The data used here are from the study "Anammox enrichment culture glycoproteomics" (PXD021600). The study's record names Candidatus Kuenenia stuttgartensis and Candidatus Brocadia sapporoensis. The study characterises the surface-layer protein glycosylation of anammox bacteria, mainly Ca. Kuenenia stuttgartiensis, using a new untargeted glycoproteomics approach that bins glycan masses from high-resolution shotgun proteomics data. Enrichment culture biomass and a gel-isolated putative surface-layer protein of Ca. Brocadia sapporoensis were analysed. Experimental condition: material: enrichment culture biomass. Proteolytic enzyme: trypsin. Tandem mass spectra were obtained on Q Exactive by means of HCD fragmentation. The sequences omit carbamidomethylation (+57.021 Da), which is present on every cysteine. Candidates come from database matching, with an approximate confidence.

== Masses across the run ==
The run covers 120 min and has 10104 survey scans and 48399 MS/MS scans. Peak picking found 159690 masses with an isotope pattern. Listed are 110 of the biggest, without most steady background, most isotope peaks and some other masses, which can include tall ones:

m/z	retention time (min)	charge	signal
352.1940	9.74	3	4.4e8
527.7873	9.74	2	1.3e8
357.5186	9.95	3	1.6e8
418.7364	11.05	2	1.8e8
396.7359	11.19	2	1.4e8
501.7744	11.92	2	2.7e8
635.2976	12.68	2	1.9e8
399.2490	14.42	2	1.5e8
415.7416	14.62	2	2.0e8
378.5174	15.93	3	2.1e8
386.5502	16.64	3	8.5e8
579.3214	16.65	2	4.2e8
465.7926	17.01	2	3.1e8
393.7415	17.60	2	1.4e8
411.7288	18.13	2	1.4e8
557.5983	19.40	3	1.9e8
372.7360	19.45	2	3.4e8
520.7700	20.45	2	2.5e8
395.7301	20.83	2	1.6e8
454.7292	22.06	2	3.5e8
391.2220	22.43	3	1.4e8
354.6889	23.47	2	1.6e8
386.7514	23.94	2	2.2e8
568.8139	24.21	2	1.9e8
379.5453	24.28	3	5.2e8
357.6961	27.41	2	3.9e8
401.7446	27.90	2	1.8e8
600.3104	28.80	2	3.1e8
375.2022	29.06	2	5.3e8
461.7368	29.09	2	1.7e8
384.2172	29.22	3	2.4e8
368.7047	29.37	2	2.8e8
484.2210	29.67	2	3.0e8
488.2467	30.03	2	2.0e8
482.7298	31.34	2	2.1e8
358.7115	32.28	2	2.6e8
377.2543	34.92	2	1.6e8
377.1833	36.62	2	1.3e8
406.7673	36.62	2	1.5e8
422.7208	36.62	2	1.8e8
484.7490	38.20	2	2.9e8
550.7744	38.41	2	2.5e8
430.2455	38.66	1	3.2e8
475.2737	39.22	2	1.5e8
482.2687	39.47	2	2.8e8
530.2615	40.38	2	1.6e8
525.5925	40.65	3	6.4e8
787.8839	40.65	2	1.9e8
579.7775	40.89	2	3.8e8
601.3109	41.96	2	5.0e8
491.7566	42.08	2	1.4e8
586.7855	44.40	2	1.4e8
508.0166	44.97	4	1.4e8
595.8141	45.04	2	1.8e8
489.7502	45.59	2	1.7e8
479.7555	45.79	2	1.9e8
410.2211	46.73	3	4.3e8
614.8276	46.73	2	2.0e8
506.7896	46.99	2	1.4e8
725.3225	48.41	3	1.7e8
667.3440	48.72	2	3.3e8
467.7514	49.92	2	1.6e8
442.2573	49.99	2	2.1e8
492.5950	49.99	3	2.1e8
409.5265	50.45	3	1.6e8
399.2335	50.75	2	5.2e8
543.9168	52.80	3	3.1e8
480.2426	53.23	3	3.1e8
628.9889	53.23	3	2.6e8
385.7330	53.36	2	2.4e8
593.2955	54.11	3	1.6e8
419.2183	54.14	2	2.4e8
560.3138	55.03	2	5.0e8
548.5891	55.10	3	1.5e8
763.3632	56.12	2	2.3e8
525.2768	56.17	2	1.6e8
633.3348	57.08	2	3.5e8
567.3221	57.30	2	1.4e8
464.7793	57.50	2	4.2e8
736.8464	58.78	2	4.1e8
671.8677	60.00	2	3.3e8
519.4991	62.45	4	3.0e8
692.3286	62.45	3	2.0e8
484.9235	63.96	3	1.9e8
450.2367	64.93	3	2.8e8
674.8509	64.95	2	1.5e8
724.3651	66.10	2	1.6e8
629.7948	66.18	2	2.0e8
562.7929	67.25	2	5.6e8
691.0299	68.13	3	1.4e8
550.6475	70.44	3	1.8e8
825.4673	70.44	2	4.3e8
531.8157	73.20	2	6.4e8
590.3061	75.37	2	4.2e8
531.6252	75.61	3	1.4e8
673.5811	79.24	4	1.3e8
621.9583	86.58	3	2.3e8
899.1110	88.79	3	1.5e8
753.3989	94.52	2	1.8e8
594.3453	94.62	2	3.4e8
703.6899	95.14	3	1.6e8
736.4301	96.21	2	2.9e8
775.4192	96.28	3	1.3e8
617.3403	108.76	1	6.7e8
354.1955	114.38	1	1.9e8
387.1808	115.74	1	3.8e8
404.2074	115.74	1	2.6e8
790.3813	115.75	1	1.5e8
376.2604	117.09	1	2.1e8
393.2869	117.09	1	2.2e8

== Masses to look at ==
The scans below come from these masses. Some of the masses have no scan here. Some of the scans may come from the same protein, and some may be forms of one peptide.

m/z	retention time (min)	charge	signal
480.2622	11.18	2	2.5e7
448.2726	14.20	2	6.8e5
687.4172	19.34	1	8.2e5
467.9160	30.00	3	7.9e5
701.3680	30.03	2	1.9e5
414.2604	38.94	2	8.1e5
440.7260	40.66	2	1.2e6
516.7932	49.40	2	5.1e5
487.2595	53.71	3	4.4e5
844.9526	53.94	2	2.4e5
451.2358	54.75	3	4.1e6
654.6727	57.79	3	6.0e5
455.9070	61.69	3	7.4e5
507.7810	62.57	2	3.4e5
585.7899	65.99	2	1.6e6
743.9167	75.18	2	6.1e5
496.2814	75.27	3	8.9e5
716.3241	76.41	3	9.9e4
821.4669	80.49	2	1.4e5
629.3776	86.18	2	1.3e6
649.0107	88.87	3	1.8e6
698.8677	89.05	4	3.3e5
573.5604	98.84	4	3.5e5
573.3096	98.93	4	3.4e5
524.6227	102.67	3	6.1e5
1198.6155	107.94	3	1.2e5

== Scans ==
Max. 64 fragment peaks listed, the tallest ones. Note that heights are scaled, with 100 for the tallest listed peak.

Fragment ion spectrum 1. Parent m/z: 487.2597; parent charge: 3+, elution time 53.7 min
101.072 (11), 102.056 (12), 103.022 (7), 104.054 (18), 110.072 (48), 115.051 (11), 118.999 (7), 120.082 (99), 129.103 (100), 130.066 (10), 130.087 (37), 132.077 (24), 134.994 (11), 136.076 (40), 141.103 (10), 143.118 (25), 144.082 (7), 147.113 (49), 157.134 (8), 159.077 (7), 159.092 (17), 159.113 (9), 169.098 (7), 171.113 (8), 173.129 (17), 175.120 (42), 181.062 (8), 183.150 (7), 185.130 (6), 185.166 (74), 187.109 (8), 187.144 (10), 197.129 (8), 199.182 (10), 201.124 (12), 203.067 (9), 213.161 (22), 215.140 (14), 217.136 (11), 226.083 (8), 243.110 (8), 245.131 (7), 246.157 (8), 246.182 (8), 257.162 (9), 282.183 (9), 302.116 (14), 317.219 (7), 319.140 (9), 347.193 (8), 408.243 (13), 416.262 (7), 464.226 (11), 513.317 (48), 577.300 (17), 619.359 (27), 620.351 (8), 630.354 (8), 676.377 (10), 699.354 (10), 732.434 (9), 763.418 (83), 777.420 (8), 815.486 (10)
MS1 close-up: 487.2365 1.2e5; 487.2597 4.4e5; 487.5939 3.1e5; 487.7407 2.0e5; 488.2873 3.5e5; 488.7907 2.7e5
Interpretation: NQSDSITHFIAVK - 0.90
Protein: Diguanylate cyclase (KSMBR1_0458, Q1Q4E3, Kuenenia stuttgartiensis)
Matched peaks:
mz,ion
101.072,imm. Q
110.072,imm. H
120.082,imm. F
129.103,y1-H2O
130.087,y1-NH3
147.113,y1
159.113,y3^2
226.083,b2-NH3
243.110,b2
246.182,y2
317.219,y3
408.243,y7^2
815.486,y7

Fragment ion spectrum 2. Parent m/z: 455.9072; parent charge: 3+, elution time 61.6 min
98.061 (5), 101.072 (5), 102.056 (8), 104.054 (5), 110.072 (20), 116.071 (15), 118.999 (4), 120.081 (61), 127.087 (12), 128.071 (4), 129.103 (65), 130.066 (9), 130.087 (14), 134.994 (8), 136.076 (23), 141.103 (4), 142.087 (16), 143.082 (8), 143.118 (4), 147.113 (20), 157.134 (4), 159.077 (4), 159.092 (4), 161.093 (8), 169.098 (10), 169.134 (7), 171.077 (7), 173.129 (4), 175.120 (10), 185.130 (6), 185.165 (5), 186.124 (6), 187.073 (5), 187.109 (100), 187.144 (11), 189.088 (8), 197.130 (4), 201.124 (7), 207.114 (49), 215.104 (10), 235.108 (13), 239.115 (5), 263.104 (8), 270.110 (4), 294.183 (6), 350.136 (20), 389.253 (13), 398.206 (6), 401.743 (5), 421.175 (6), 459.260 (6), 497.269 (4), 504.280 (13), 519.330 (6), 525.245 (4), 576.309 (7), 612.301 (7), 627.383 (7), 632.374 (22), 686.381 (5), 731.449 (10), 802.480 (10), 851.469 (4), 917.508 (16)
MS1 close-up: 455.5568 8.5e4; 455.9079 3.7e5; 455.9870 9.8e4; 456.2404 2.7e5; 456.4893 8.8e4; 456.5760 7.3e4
Interpretation: DVSFDAVKDTVR(+14.02) - 0.35 or DVSFDAVKD(+14.02)TVR - 0.30
The fragments leave the site open.
Protein: PpiC domain-containing protein (kuste3099, Q1Q1H0, Kuenenia stuttgartiensis), if the peptide is right
Matched peaks, taking the likeliest candidate:
mz,ion
120.081,imm. F
186.124,y3-H2O^2
187.109,a2
215.104,b2
350.136,internal-SFD
389.253,y3
401.743,y7^2
421.175,internal-SFDA
459.260,y8^2
504.280,y4
576.309,y10^2
632.374,y5
731.449,y6
802.480,y7
917.508,y8

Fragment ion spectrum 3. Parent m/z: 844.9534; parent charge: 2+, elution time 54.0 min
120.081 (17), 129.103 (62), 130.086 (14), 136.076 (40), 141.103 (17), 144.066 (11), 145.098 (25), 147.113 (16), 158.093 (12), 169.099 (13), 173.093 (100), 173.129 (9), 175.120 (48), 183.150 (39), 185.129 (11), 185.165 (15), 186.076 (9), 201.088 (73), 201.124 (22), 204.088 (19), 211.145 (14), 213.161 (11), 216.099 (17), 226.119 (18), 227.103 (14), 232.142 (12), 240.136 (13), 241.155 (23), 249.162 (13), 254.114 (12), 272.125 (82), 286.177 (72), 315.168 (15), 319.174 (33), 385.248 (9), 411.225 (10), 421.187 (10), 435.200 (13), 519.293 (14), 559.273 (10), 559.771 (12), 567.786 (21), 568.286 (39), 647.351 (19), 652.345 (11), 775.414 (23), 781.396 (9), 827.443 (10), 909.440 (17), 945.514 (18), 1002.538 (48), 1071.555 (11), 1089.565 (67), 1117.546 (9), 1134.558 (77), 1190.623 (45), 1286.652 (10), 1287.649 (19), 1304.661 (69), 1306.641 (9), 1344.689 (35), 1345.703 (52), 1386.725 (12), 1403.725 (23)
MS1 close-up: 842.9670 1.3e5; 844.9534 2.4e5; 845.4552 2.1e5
Interpretation: TAIVNTSGGLQQSISGR - 0.99
Protein: Diguanylate cyclase (KSMBR1_0458, Q1Q4E3, Kuenenia stuttgartiensis)
Matched peaks:
mz,ion
145.098,a2
158.093,y1-NH3
173.093,b2
173.129,internal-SI-CO
175.120,y1
185.129,internal-AI
185.165,internal-IV-CO
201.124,internal-SI
213.161,internal-IV
216.099,internal-NT
232.142,y2
286.177,b3
315.168,internal-VNT
319.174,y3
385.248,b4
519.293,y5
647.351,y6
775.414,y7
945.514,y9
1002.538,y10
1071.555,y11-H2O
1089.565,y11
1190.623,y12
1286.652,y13-H2O
1287.649,y13-NH3
1304.661,y13
1403.725,y14
Likely also present: AEAAPLPQQENYSLR [z=2] - b2 201.088, b3 272.125, y5 652.345, y9 1134.558, y11 1344.689

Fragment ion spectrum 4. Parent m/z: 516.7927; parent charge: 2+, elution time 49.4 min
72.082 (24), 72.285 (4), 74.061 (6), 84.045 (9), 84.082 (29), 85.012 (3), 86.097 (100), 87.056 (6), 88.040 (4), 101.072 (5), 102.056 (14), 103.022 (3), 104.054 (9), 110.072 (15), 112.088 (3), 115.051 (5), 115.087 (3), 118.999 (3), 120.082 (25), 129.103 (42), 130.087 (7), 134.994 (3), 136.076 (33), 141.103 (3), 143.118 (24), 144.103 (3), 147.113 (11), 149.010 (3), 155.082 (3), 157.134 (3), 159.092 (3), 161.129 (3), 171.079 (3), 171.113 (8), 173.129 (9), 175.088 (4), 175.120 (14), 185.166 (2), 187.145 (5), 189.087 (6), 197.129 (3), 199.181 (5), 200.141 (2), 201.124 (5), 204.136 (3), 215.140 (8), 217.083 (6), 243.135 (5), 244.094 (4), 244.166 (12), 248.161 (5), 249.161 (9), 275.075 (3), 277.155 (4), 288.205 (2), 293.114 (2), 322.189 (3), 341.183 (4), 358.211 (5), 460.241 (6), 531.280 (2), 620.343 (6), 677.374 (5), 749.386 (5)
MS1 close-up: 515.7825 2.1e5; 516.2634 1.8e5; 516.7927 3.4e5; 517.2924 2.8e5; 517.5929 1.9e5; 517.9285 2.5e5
Interpretation: GIIEYVNPK - 0.99
Protein: Diguanylate cyclase (KSMBR1_0458, Q1Q4E3, Kuenenia stuttgartiensis)
Matched peaks:
mz,ion
72.082,imm. V
84.045,imm. E-H2O
84.082,imm. K-NH3
86.097,imm. L/I
87.056,imm. N
102.056,imm. E
129.103,y1-H2O
130.087,y1-NH3
136.076,imm. Y
143.118,a2
147.113,y1
171.113,b2
215.140,internal-IE-CO
243.135,internal-IE
244.166,y2
293.114,internal-EY
341.183,y3-NH3
358.211,y3
620.343,y5
749.386,y6

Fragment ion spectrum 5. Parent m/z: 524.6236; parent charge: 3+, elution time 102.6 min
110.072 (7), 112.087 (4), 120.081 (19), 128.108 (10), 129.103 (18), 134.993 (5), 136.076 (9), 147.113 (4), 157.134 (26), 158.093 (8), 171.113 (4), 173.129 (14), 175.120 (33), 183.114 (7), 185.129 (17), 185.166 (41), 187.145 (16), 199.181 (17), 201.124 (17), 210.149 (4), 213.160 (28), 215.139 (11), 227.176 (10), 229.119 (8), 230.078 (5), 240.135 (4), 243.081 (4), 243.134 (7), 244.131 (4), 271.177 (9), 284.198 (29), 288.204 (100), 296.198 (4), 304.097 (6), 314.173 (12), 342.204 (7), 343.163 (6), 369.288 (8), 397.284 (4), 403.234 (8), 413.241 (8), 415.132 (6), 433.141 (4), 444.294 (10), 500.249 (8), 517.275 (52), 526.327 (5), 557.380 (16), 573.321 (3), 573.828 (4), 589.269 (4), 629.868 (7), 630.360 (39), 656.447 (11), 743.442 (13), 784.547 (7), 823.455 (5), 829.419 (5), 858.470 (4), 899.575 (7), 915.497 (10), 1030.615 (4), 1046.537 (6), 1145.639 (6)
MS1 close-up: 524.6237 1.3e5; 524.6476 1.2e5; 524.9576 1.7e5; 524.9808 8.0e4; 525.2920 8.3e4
Interpretation: LVAIEMGDLINDLR - 0.99
Protein: PpiC domain-containing protein (kuste3099, Q1Q1H0, Kuenenia stuttgartiensis)
Matched peaks:
mz,ion
112.087,imm. R-NH3
157.134,internal-AI-CO
158.093,y1-NH3
171.113,internal-VA
175.120,y1
185.129,internal-AI
185.166,a2
199.181,internal-LI-CO
201.124,internal-DL-CO
213.160,b2
215.139,internal-IE-CO
227.176,internal-LI
229.119,internal-DL
230.078,internal-ND
243.134,internal-IE
271.177,y2-NH3
284.198,b3
288.204,y2
304.097,internal-MGD
314.173,internal-AIE
342.204,internal-DLI
343.163,internal-IND
369.288,a4
397.284,b4
403.234,y3
413.241,internal-VAIE
433.141,internal-EMGD
500.249,y4-NH3
517.275,y4
526.327,b5
630.360,y5
743.442,y6
829.419,b8
858.470,y7
915.497,y8
1046.537,y9

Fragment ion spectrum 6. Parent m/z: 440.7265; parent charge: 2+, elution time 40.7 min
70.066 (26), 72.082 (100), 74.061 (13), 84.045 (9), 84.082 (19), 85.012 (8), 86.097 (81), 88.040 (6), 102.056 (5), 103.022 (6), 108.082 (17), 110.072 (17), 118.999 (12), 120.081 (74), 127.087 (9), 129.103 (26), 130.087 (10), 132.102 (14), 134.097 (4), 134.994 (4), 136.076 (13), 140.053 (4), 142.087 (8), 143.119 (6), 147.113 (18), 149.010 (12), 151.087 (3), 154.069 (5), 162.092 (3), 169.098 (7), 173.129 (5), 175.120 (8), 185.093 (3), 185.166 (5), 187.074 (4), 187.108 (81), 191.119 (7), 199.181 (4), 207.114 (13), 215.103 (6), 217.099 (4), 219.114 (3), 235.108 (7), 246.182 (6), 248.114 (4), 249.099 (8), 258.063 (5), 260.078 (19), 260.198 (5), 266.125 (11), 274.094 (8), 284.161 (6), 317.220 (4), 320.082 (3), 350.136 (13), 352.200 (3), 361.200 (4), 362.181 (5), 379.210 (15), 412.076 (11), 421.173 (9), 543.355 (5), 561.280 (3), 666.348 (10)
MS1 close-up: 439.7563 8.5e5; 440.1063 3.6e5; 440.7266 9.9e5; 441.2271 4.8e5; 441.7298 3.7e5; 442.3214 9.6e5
Interpretation: DVSFDAVK - 0.90
Protein: PpiC domain-containing protein (kuste3099, Q1Q1H0, Kuenenia stuttgartiensis)
Matched peaks:
mz,ion
72.082,imm. V
84.082,imm. K-NH3
88.040,a1
120.081,imm. F
129.103,y1-H2O
130.087,y1-NH3
147.113,y1
187.108,a2
215.103,b2
246.182,y2
317.220,y3
350.136,internal-SFD
421.173,internal-SFDA
666.348,y6

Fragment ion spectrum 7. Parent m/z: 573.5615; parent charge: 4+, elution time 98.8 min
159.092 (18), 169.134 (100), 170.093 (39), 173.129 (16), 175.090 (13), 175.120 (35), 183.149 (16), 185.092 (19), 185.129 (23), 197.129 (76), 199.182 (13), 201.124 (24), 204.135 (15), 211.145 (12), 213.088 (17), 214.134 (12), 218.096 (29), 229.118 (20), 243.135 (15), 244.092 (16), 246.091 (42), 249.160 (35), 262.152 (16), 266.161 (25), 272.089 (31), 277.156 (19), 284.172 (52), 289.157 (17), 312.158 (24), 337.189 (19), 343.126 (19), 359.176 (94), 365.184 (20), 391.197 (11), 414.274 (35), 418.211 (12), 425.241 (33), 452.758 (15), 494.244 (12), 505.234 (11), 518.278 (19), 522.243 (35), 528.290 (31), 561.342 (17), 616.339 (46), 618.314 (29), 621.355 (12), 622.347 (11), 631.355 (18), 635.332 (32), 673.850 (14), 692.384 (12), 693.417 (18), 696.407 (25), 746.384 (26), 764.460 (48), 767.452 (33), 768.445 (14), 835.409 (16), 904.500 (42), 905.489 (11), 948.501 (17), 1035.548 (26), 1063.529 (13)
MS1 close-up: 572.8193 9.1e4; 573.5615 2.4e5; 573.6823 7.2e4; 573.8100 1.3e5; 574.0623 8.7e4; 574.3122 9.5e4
Interpretation: NMLYLPVIDPVMHAGELIHK with an M+1 precursor - 0.99
Protein: Diguanylate cyclase (KSMBR1_0458, Q1Q4E3, Kuenenia stuttgartiensis)
Matched peaks:
mz,ion
218.096,a2
246.091,b2
266.161,y2-H2O
284.172,y2
312.158,internal-DPV
359.176,b3
425.241,internal-PVID
452.758,y8^2
494.244,a4
518.278,y9^2
522.243,b4
616.339,y11^2
622.347,y5-NH3
635.332,b5
673.850,y12^2
696.407,y6
767.452,y7
904.500,y8
1035.548,y9

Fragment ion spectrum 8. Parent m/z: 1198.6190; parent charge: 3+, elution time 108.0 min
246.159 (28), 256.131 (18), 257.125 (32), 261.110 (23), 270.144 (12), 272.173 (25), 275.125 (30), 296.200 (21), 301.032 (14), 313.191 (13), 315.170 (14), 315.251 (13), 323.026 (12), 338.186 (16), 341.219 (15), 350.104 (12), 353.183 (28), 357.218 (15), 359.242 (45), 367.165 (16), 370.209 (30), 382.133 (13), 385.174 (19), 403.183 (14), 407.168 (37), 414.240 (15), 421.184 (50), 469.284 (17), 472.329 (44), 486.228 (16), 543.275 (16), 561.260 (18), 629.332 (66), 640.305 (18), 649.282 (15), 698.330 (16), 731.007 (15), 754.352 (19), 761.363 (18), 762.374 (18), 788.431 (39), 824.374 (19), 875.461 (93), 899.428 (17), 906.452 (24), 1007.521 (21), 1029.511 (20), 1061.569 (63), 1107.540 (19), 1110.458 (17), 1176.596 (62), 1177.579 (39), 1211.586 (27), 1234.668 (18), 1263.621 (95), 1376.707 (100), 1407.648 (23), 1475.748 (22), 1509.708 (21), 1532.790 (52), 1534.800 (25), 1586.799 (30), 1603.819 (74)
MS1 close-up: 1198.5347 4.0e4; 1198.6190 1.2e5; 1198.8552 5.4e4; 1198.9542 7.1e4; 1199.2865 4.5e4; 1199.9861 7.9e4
Interpretation: ATTETYGSNNAGNLLLQQIAGVLSDSVSNSDIIAR with an M+1 precursor - 0.85
Protein: Diguanylate cyclase (KSMBR1_0458, Q1Q4E3, Kuenenia stuttgartiensis)
Matched peaks:
mz,ion
246.159,y2
256.131,b3-H2O
257.125,internal-QQ
313.191,internal-QIA
341.219,internal-NLL
359.242,y3
370.209,internal-LQQ
385.174,b4-H2O
403.183,b4
472.329,y4
486.228,b5-H2O
649.282,b6-H2O
788.431,y7
875.461,y8
1061.569,y10
1110.458,b11
1176.596,y11
1263.621,y12
1376.707,y13
1475.748,y14
1532.790,y15
1586.799,y16-NH3
1603.819,y16

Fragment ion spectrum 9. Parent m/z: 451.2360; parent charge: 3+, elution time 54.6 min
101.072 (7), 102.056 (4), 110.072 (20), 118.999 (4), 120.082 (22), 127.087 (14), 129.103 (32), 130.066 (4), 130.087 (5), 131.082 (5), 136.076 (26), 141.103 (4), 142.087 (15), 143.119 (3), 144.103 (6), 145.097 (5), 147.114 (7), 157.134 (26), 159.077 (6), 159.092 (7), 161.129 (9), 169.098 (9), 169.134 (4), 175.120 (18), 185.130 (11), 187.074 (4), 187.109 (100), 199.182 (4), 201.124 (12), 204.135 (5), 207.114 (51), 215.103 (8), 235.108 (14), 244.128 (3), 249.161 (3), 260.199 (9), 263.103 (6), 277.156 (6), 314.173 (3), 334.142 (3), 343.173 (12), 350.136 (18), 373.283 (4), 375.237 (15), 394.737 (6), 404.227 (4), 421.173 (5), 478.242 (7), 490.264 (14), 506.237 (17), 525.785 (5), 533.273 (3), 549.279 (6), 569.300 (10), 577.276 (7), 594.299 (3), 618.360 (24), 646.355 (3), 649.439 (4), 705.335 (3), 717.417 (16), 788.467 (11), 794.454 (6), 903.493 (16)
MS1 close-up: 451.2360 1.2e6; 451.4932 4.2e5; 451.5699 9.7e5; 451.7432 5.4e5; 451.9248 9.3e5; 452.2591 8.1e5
Relative to scan 6, this peptide measures about 471.25 Da heavier. Shared peaks include scan 6's b2. Moved by the same mass: scan 6's y1 to 618.360 (y5 here), y3 to 788.467 (y7 here).
Interpretation: DVSFDAVKDTVR - 0.99
Protein: PpiC domain-containing protein (kuste3099, Q1Q1H0, Kuenenia stuttgartiensis)
Matched peaks:
mz,ion
120.082,imm. F
175.120,y1
187.109,a2
215.103,b2
334.142,internal-FDA
350.136,internal-SFD
375.237,y3
394.737,y7^2
421.173,internal-SFDA
490.264,y4
525.785,y9^2
569.300,y10^2
618.360,y5
788.467,y7
903.493,y8

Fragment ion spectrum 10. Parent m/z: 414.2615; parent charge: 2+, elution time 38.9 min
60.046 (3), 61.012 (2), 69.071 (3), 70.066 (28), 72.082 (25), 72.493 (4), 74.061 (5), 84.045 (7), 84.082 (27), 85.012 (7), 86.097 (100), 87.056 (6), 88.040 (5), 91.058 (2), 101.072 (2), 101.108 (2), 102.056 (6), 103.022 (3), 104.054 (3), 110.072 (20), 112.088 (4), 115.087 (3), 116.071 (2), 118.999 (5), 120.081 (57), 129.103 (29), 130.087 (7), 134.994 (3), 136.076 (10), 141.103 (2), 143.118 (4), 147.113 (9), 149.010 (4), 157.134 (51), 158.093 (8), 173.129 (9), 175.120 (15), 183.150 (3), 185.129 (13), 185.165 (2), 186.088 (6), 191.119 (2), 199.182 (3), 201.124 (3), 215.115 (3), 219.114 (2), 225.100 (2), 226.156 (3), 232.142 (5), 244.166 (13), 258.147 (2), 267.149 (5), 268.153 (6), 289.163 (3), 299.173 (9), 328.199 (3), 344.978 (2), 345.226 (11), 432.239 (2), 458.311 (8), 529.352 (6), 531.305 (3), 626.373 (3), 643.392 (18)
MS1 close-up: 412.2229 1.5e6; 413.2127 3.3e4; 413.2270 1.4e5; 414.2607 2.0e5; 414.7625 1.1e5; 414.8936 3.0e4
Interpretation: AINAILGR - 0.99
Protein: Putative mitochondrial processing peptidase (KsCSTR_31440, Q1Q4Y9, Kuenenia stuttgartiensis)
Matched peaks:
mz,ion
86.097,imm. L/I
87.056,imm. N
112.088,imm. R-NH3
157.134,a2
158.093,y1-NH3
175.120,y1
185.129,b2
186.088,internal-NA
215.115,y2-NH3
232.142,y2
299.173,b3
328.199,y3-NH3
345.226,y3
458.311,y4
529.352,y5
643.392,y6

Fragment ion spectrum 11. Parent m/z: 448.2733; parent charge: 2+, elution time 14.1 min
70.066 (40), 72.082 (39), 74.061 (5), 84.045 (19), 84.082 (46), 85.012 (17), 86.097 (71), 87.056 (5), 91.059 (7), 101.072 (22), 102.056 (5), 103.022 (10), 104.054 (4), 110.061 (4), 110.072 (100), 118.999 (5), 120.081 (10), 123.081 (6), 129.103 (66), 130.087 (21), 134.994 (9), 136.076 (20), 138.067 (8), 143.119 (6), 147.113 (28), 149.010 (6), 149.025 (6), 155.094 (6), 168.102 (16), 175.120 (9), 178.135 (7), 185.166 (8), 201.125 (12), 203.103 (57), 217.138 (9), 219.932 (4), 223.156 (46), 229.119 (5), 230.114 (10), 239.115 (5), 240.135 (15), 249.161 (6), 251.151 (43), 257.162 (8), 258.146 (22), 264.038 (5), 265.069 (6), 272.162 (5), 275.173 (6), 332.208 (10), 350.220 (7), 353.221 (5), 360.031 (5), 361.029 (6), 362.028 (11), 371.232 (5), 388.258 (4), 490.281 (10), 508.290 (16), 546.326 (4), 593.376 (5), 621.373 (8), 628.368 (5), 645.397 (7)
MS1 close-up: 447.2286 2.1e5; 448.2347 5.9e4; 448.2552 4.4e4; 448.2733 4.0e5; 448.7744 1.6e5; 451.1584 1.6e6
Interpretation: HLVSALQK - 0.99
Protein: Diguanylate cyclase (KSMBR1_0458, Q1Q4E3, Kuenenia stuttgartiensis)
Matched peaks:
mz,ion
72.082,imm. V
84.045,imm. Q-NH3
84.082,imm. K-NH3
86.097,imm. L/I
101.072,imm. Q
110.072,imm. H
129.103,y1-H2O
130.087,y1-NH3
147.113,y1
223.156,a2
251.151,b2
257.162,y2-H2O
258.146,y2-NH3
272.162,internal-SAL
275.173,y2
332.208,b3-H2O
350.220,b3
371.232,y3-NH3
388.258,y3
490.281,b5-H2O
508.290,b5
546.326,y5
593.376,a6
621.373,b6
628.368,y6-NH3
645.397,y6

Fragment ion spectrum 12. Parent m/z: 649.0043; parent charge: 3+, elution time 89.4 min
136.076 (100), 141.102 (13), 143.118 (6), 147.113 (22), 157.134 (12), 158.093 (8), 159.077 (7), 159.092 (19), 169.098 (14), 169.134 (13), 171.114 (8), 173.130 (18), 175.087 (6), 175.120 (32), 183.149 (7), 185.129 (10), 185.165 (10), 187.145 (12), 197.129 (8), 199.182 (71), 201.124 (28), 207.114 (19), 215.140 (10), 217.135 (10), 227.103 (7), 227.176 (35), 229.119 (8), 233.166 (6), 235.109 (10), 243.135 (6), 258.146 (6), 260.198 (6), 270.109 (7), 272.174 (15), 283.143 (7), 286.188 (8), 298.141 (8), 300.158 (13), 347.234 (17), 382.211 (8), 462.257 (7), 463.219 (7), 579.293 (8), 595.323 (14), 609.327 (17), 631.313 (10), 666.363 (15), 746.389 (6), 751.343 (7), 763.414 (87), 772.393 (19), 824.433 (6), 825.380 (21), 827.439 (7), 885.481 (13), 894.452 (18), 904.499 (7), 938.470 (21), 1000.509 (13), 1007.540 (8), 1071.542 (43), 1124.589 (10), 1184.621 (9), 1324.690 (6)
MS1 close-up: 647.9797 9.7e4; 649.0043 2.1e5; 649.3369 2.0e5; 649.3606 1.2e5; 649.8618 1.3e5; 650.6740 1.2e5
Interpretation: YDKAEFAIIMPATFATR - 0.90
Protein: Diguanylate cyclase (KSMBR1_0458, Q1Q4E3, Kuenenia stuttgartiensis)
Matched peaks:
mz,ion
136.076,imm. Y
158.093,y1-NH3
175.120,y1
382.211,y7^2
595.323,y5
666.363,y6
746.389,y7-NH3
763.414,y7
825.380,b7
894.452,y8
938.470,b8
1007.540,y9

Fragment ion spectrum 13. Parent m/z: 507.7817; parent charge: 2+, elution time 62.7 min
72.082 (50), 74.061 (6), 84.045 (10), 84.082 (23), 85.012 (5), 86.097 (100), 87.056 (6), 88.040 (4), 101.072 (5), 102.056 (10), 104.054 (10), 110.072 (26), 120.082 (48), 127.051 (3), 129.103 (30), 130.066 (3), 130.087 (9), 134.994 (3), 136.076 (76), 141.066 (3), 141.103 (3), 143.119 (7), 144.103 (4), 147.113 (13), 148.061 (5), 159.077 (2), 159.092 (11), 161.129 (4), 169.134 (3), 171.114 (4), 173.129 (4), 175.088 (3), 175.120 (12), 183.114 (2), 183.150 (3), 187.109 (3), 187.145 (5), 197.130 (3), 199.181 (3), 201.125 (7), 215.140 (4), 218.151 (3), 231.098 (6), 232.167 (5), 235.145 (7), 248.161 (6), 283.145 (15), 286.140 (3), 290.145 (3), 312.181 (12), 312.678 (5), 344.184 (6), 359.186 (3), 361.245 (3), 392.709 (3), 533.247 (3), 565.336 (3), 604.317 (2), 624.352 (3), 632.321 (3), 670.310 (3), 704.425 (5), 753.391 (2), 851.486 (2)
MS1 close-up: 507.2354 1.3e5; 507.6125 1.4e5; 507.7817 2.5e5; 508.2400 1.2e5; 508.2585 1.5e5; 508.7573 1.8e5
Interpretation: YFTELLTK - 0.98
Protein: Diguanylate cyclase (KSMBR1_0458, Q1Q4E3, Kuenenia stuttgartiensis)
Matched peaks:
mz,ion
74.061,imm. T
84.045,imm. E-H2O
84.082,imm. K-NH3
86.097,imm. L/I
102.056,imm. E
120.082,imm. F
129.103,y1-H2O
130.087,y1-NH3
136.076,imm. Y
147.113,y1
187.145,internal-LT-CO
197.130,internal-LT-H2O
215.140,internal-LT
231.098,internal-TE
248.161,y2
283.145,a2
344.184,internal-TEL
361.245,y3
704.425,y6
851.486,y7

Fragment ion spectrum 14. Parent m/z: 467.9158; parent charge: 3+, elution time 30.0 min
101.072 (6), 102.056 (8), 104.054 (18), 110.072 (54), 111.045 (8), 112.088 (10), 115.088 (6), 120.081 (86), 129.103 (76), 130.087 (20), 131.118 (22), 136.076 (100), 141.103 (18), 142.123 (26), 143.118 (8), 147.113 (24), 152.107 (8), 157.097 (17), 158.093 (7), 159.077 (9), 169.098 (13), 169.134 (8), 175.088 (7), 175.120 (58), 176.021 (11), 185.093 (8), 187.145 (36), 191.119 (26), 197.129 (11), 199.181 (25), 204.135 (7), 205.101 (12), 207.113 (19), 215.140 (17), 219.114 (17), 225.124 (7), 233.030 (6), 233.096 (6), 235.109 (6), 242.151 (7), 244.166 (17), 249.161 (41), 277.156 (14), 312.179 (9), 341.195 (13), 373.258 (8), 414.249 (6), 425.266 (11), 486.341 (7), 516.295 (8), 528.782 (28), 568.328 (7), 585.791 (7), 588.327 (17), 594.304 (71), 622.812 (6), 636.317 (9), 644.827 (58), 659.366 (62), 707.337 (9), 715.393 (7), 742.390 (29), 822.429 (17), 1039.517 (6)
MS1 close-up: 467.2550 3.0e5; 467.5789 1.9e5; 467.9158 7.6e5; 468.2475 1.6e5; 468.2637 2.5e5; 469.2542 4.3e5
Interpretation: ITMGTRPENINR - 0.95
Protein: Putative mitochondrial processing peptidase (KsCSTR_31440, Q1Q4Y9, Kuenenia stuttgartiensis)
Matched peaks:
mz,ion
102.056,imm. E
104.054,imm. M
112.088,imm. R-NH3
158.093,y1-NH3
175.120,y1
187.145,a2
197.129,b2-H2O
215.140,b2
516.295,y4
528.782,y9^2
585.791,y10-NH3^2
594.304,y10^2
636.317,y11-NH3^2
644.827,y11^2
742.390,y6
Likely also present: LYAYLHR [z=2] - b2 277.156, y2 312.179, y3 425.266, y4 588.327, y5 659.366, y6 822.429

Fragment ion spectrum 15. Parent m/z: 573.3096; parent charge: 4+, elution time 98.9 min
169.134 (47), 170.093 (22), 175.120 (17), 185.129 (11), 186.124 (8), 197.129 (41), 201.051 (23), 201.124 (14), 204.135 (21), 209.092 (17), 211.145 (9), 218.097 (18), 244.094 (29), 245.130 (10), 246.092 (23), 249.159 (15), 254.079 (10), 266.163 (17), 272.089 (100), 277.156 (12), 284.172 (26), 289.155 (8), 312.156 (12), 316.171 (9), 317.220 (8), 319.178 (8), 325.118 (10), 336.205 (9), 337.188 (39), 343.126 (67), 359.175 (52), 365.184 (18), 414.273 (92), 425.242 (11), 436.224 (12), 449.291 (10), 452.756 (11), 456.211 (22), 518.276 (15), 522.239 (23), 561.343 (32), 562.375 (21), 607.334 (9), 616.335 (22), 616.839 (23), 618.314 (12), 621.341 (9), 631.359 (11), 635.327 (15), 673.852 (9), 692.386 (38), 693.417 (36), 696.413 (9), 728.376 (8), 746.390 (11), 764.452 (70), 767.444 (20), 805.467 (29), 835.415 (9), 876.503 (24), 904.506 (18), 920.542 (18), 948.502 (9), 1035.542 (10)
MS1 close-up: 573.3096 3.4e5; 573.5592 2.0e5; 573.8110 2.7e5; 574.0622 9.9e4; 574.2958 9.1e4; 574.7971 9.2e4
Interpretation: NMLYLPVIDPVMHAGELIHK - 0.99
Protein: Diguanylate cyclase (KSMBR1_0458, Q1Q4E3, Kuenenia stuttgartiensis)
Matched peaks:
mz,ion
218.097,a2
246.092,b2
266.163,y2-H2O
284.172,y2
312.156,internal-DPV
359.175,b3
425.242,internal-PVID
452.756,y8^2
518.276,y9^2
522.239,b4
607.334,y11-H2O^2
616.335,y11^2
616.839,y11^2 M+1
635.327,b5
673.852,y12^2
696.413,y6
767.444,y7
904.506,y8
1035.542,y9

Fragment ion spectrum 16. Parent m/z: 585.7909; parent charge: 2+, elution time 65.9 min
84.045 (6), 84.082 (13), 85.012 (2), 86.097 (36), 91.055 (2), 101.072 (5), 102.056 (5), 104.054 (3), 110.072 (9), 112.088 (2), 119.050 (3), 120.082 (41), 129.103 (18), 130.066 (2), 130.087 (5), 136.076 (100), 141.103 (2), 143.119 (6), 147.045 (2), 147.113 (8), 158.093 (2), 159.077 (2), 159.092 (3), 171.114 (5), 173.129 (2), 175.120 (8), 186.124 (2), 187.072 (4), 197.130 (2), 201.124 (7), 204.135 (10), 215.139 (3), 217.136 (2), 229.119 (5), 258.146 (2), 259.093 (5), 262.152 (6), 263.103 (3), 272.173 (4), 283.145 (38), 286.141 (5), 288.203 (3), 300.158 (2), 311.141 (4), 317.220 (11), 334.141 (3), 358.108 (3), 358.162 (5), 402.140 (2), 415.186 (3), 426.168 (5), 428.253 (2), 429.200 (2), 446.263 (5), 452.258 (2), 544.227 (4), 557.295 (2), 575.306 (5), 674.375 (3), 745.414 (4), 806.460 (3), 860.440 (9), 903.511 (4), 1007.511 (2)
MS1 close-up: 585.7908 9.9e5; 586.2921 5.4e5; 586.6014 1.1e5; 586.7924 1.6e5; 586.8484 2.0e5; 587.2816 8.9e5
Interpretation: YFDAVEELGK - 0.99
Protein: Carboxymuconolactone decarboxylase-like domain-containing protein (KsCSTR_20850, Q1Q2W3, Kuenenia stuttgartiensis)
Matched peaks:
mz,ion
84.045,imm. E-H2O
84.082,imm. K-NH3
86.097,imm. L/I
102.056,imm. E
120.082,imm. F
129.103,y1-H2O
130.087,y1-NH3
136.076,imm. Y
143.119,internal-AV-CO
147.113,y1
159.077,internal-DA-CO
171.114,internal-AV
186.124,y2-H2O
187.072,internal-DA
201.124,internal-VE-CO
204.135,y2
229.119,internal-VE
259.093,internal-EE
263.103,internal-FD
283.145,a2
286.141,internal-DAV
300.158,internal-AVE
311.141,b2
317.220,y3
334.141,internal-FDA
358.162,internal-VEE
415.186,internal-DAVE
426.168,b3
428.253,y4-H2O
429.200,internal-AVEE
446.263,y4
557.295,y5-H2O
575.306,y5
674.375,y6
745.414,y7
860.440,y8
1007.511,y9

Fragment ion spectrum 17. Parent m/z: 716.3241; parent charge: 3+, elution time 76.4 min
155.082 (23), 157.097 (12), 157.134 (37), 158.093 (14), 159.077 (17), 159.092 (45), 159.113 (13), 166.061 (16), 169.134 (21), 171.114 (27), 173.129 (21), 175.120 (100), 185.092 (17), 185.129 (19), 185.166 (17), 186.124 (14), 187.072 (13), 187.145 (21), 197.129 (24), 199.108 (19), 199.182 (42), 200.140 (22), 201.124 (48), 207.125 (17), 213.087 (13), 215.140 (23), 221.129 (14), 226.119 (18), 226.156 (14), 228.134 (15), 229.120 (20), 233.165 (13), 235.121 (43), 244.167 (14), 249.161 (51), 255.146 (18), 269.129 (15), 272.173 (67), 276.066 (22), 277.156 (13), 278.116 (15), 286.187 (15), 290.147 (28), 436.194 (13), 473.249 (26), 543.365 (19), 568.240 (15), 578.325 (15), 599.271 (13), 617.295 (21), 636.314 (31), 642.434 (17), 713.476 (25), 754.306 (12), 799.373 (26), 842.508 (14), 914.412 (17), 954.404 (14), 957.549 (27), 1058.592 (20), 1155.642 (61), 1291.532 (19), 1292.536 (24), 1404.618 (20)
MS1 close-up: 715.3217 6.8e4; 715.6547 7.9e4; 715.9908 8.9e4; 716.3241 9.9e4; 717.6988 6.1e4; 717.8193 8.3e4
Interpretation: LYDNPHIDFDDYYNSPR with an M+3 precursor - 0.98
Protein: Putative mitochondrial processing peptidase (KsCSTR_31440, Q1Q4Y9, Kuenenia stuttgartiensis)
Matched peaks:
mz,ion
158.093,y1-NH3
175.120,y1
249.161,a2
255.146,y2-NH3
272.173,y2
277.156,b2
473.249,y4
636.314,y5
799.373,y6
914.412,y7
1291.532,y10
1292.536,y10 M+1
1404.618,y11

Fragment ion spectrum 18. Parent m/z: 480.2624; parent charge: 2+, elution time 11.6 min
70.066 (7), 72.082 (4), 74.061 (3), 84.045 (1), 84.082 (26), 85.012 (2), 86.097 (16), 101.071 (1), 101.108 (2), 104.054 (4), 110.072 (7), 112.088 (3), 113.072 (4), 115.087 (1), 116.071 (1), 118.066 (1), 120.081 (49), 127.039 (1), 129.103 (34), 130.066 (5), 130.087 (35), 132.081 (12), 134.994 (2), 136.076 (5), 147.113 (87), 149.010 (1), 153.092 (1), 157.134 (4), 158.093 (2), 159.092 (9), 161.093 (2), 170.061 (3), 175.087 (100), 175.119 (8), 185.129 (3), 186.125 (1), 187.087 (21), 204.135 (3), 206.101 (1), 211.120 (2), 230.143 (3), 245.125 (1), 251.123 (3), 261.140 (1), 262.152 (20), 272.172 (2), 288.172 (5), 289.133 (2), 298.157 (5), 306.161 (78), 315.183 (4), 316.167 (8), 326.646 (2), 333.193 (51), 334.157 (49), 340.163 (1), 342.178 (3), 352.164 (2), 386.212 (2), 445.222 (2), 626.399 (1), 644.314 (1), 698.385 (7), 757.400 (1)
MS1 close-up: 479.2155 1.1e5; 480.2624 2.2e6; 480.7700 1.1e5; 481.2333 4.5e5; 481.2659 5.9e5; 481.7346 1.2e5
Interpretation: none found

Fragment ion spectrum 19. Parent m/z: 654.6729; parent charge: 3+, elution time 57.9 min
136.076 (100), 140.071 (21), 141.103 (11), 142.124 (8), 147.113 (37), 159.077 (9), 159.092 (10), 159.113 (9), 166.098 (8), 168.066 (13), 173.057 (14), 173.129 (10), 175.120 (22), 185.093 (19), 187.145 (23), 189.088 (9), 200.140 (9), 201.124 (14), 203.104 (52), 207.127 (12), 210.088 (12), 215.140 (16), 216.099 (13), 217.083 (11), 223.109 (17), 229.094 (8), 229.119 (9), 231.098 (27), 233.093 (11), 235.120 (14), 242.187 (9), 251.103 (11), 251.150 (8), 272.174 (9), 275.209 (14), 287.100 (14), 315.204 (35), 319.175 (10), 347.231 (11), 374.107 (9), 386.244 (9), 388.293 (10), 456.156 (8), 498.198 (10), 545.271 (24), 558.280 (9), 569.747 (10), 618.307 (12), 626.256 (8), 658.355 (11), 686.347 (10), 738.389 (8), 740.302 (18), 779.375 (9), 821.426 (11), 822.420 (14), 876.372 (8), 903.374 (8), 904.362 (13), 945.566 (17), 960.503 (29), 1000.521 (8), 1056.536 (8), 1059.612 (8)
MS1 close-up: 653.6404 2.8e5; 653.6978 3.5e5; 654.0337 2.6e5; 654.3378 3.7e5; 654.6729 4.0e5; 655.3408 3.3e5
Interpretation: TEFGYHLIYVTNHAPAK with an M+1 precursor - 0.80
Protein: PpiC domain-containing protein (kuste3099, Q1Q1H0, Kuenenia stuttgartiensis), if the peptide is right
Matched peaks:
mz,ion
136.076,imm. Y
147.113,y1
200.140,y2-H2O
201.124,y2-NH3
203.104,a2
231.098,b2
315.204,y3
319.175,y6^2
386.244,y4
738.389,y7
779.375,b13-H2O^2
1000.521,y9

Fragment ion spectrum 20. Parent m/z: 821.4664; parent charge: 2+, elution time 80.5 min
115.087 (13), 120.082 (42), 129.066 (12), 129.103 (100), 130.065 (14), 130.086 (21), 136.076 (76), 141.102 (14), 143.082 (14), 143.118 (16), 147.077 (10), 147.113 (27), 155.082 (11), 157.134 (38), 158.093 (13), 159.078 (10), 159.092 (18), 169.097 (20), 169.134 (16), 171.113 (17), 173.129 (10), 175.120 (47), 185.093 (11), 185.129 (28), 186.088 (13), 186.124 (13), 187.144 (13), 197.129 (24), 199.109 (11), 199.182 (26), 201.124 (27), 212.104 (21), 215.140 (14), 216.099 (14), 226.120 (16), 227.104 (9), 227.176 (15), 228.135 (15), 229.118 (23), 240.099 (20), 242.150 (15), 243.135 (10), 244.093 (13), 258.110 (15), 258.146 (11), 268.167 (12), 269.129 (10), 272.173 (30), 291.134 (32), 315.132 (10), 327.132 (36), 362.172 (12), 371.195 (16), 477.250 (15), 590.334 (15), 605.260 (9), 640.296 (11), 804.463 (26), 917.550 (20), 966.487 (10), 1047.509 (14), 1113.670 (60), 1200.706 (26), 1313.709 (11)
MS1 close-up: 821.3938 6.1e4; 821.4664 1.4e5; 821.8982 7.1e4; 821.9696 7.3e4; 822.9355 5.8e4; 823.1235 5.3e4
Interpretation: AIEQSPVITIITNSR - 0.99
Protein: Diguanylate cyclase (KSMBR1_0458, Q1Q4E3, Kuenenia stuttgartiensis)
Matched peaks:
mz,ion
157.134,a2
158.093,y1-NH3
175.120,y1
185.129,b2
371.195,internal-IEQ
477.250,y4
590.334,y5
804.463,y7
917.550,y8
1113.670,y10
1200.706,y11

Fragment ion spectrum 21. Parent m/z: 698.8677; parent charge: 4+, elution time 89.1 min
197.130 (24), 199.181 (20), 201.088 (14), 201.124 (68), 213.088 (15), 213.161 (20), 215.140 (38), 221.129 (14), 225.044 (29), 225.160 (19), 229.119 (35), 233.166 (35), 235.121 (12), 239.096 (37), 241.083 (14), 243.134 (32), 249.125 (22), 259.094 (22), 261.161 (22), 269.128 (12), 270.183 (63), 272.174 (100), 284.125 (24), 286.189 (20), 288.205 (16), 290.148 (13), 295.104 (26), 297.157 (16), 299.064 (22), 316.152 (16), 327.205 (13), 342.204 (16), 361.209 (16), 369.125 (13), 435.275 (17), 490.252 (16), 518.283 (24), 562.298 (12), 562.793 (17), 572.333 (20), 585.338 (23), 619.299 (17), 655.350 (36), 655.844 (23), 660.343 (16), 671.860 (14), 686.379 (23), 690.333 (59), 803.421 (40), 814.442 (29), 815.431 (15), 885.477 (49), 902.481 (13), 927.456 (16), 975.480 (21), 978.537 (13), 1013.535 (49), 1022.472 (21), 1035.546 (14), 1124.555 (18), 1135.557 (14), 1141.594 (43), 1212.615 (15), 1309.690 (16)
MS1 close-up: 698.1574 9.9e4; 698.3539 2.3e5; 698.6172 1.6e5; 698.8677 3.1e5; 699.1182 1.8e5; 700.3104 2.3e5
Interpretation: GIVIEEIGKWENNPAQQAQNHFLR with an M+1 precursor - 0.80
Protein: Putative mitochondrial processing peptidase (KsCSTR_31440, Q1Q4Y9, Kuenenia stuttgartiensis), if the peptide is right
Matched peaks:
mz,ion
270.183,b3
288.205,y2
297.157,internal-PAQ
342.204,internal-VIE
435.275,y3
562.793,y9-NH3^2
572.333,y4
655.350,y11^2
686.379,y5
814.442,y6
885.477,y7
1013.535,y8
1124.555,y9-NH3
1141.594,y9
1212.615,y10
1309.690,y11

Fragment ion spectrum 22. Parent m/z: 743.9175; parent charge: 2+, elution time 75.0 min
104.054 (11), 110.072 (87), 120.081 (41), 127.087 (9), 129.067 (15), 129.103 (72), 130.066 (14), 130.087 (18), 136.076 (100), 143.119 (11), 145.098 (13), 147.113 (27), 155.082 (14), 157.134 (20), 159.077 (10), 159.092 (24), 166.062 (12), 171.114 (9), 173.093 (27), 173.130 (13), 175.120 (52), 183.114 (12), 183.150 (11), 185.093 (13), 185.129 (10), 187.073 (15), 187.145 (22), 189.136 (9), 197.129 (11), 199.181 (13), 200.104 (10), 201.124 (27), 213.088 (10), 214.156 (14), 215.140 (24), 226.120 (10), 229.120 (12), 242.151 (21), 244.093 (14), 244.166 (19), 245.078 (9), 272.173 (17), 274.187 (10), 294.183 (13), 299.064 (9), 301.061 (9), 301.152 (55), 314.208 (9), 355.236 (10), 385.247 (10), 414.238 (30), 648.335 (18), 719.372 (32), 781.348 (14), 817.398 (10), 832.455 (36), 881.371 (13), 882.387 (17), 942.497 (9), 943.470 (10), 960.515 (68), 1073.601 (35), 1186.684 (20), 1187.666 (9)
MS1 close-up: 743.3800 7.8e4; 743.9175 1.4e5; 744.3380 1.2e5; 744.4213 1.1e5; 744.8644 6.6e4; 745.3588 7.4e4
Interpretation: TAQLIQLATAATER - 0.99
Protein: Carboxymuconolactone decarboxylase-like domain-containing protein (KsCSTR_20850, Q1Q2W3, Kuenenia stuttgartiensis)
Matched peaks:
mz,ion
145.098,a2
155.082,b2-H2O
173.093,b2
175.120,y1
301.152,b3
355.236,internal-QLI
414.238,b4
648.335,y6
719.372,y7
832.455,y8
942.497,y9-H2O
960.515,y9
1073.601,y10
1186.684,y11

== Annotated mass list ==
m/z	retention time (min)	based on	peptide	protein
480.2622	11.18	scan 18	unassigned	-
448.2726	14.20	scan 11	HLVSALQK	Diguanylate cyclase (Q1Q4E3)
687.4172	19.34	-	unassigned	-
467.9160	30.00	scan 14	ITMGTRPENINR	Putative mitochondrial processing peptidase (Q1Q4Y9)
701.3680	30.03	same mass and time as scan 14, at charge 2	ITMGTRPENINR	Putative mitochondrial processing peptidase (Q1Q4Y9)
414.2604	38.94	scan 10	AINAILGR	Putative mitochondrial processing peptidase (Q1Q4Y9)
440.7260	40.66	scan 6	DVSFDAVK	PpiC domain-containing protein (Q1Q1H0)
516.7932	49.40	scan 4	GIIEYVNPK	Diguanylate cyclase (Q1Q4E3)
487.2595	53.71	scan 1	NQSDSITHFIAVK	Diguanylate cyclase (Q1Q4E3)
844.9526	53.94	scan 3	TAIVNTSGGLQQSISGR	Diguanylate cyclase (Q1Q4E3)
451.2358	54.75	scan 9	DVSFDAVKDTVR	PpiC domain-containing protein (Q1Q1H0)
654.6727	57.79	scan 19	TEFGYHLIYVTNHAPAK with an M+1 precursor (uncertain)	PpiC domain-containing protein (Q1Q1H0), if the peptide is right
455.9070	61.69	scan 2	DVSFDAVKDTVR(+14.02) (only a guess)	PpiC domain-containing protein (Q1Q1H0), if the peptide is right
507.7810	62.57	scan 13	YFTELLTK	Diguanylate cyclase (Q1Q4E3)
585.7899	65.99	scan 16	YFDAVEELGK	Carboxymuconolactone decarboxylase-like domain-containing protein (Q1Q2W3)
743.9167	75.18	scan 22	TAQLIQLATAATER	Carboxymuconolactone decarboxylase-like domain-containing protein (Q1Q2W3)
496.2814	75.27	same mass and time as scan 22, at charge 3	TAQLIQLATAATER	Carboxymuconolactone decarboxylase-like domain-containing protein (Q1Q2W3)
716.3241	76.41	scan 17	LYDNPHIDFDDYYNSPR with an M+3 precursor	Putative mitochondrial processing peptidase (Q1Q4Y9)
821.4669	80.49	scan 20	AIEQSPVITIITNSR	Diguanylate cyclase (Q1Q4E3)
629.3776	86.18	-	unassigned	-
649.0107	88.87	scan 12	YDKAEFAIIMPATFATR	Diguanylate cyclase (Q1Q4E3)
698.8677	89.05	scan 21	GIVIEEIGKWENNPAQQAQNHFLR with an M+1 precursor (uncertain)	Putative mitochondrial processing peptidase (Q1Q4Y9), if the peptide is right
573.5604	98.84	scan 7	NMLYLPVIDPVMHAGELIHK with an M+1 precursor	Diguanylate cyclase (Q1Q4E3)
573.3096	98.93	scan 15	NMLYLPVIDPVMHAGELIHK	Diguanylate cyclase (Q1Q4E3)
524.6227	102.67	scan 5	LVAIEMGDLINDLR	PpiC domain-containing protein (Q1Q1H0)
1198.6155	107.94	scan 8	ATTETYGSNNAGNLLLQQIAGVLSDSVSNSDIIAR with an M+1 precursor	Diguanylate cyclase (Q1Q4E3)

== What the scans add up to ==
- Scans 1, 3, 4, 7, 8, 11, 12, 13, 15 and 20: 9 peptides of Diguanylate cyclase (KSMBR1_0458, Q1Q4E3, Kuenenia stuttgartiensis). These scans cover residues 118-134, 191-199, 267-279, 298-312, 444-451, 468-487, 599-606 and 630-681 of its 754 residues.
- Scans 5, 6 and 9: 3 peptides of PpiC domain-containing protein (kuste3099, Q1Q1H0, Kuenenia stuttgartiensis). These scans cover residues 387-398 and 401-414 of its 424 residues. Scans 2 and 19 may belong here too.
- Scans 10, 14 and 17: 3 peptides of Putative mitochondrial processing peptidase (KsCSTR_31440, Q1Q4Y9, Kuenenia stuttgartiensis). These scans cover residues 565-581, 797-808 and 833-840 of its 902 residues. Scan 21 may belong here too.
- Scans 16 and 22: 2 peptides of Carboxymuconolactone decarboxylase-like domain-containing protein (KsCSTR_20850, Q1Q2W3, Kuenenia stuttgartiensis). These scans cover residues 20-29 and 41-54 of its 108 residues.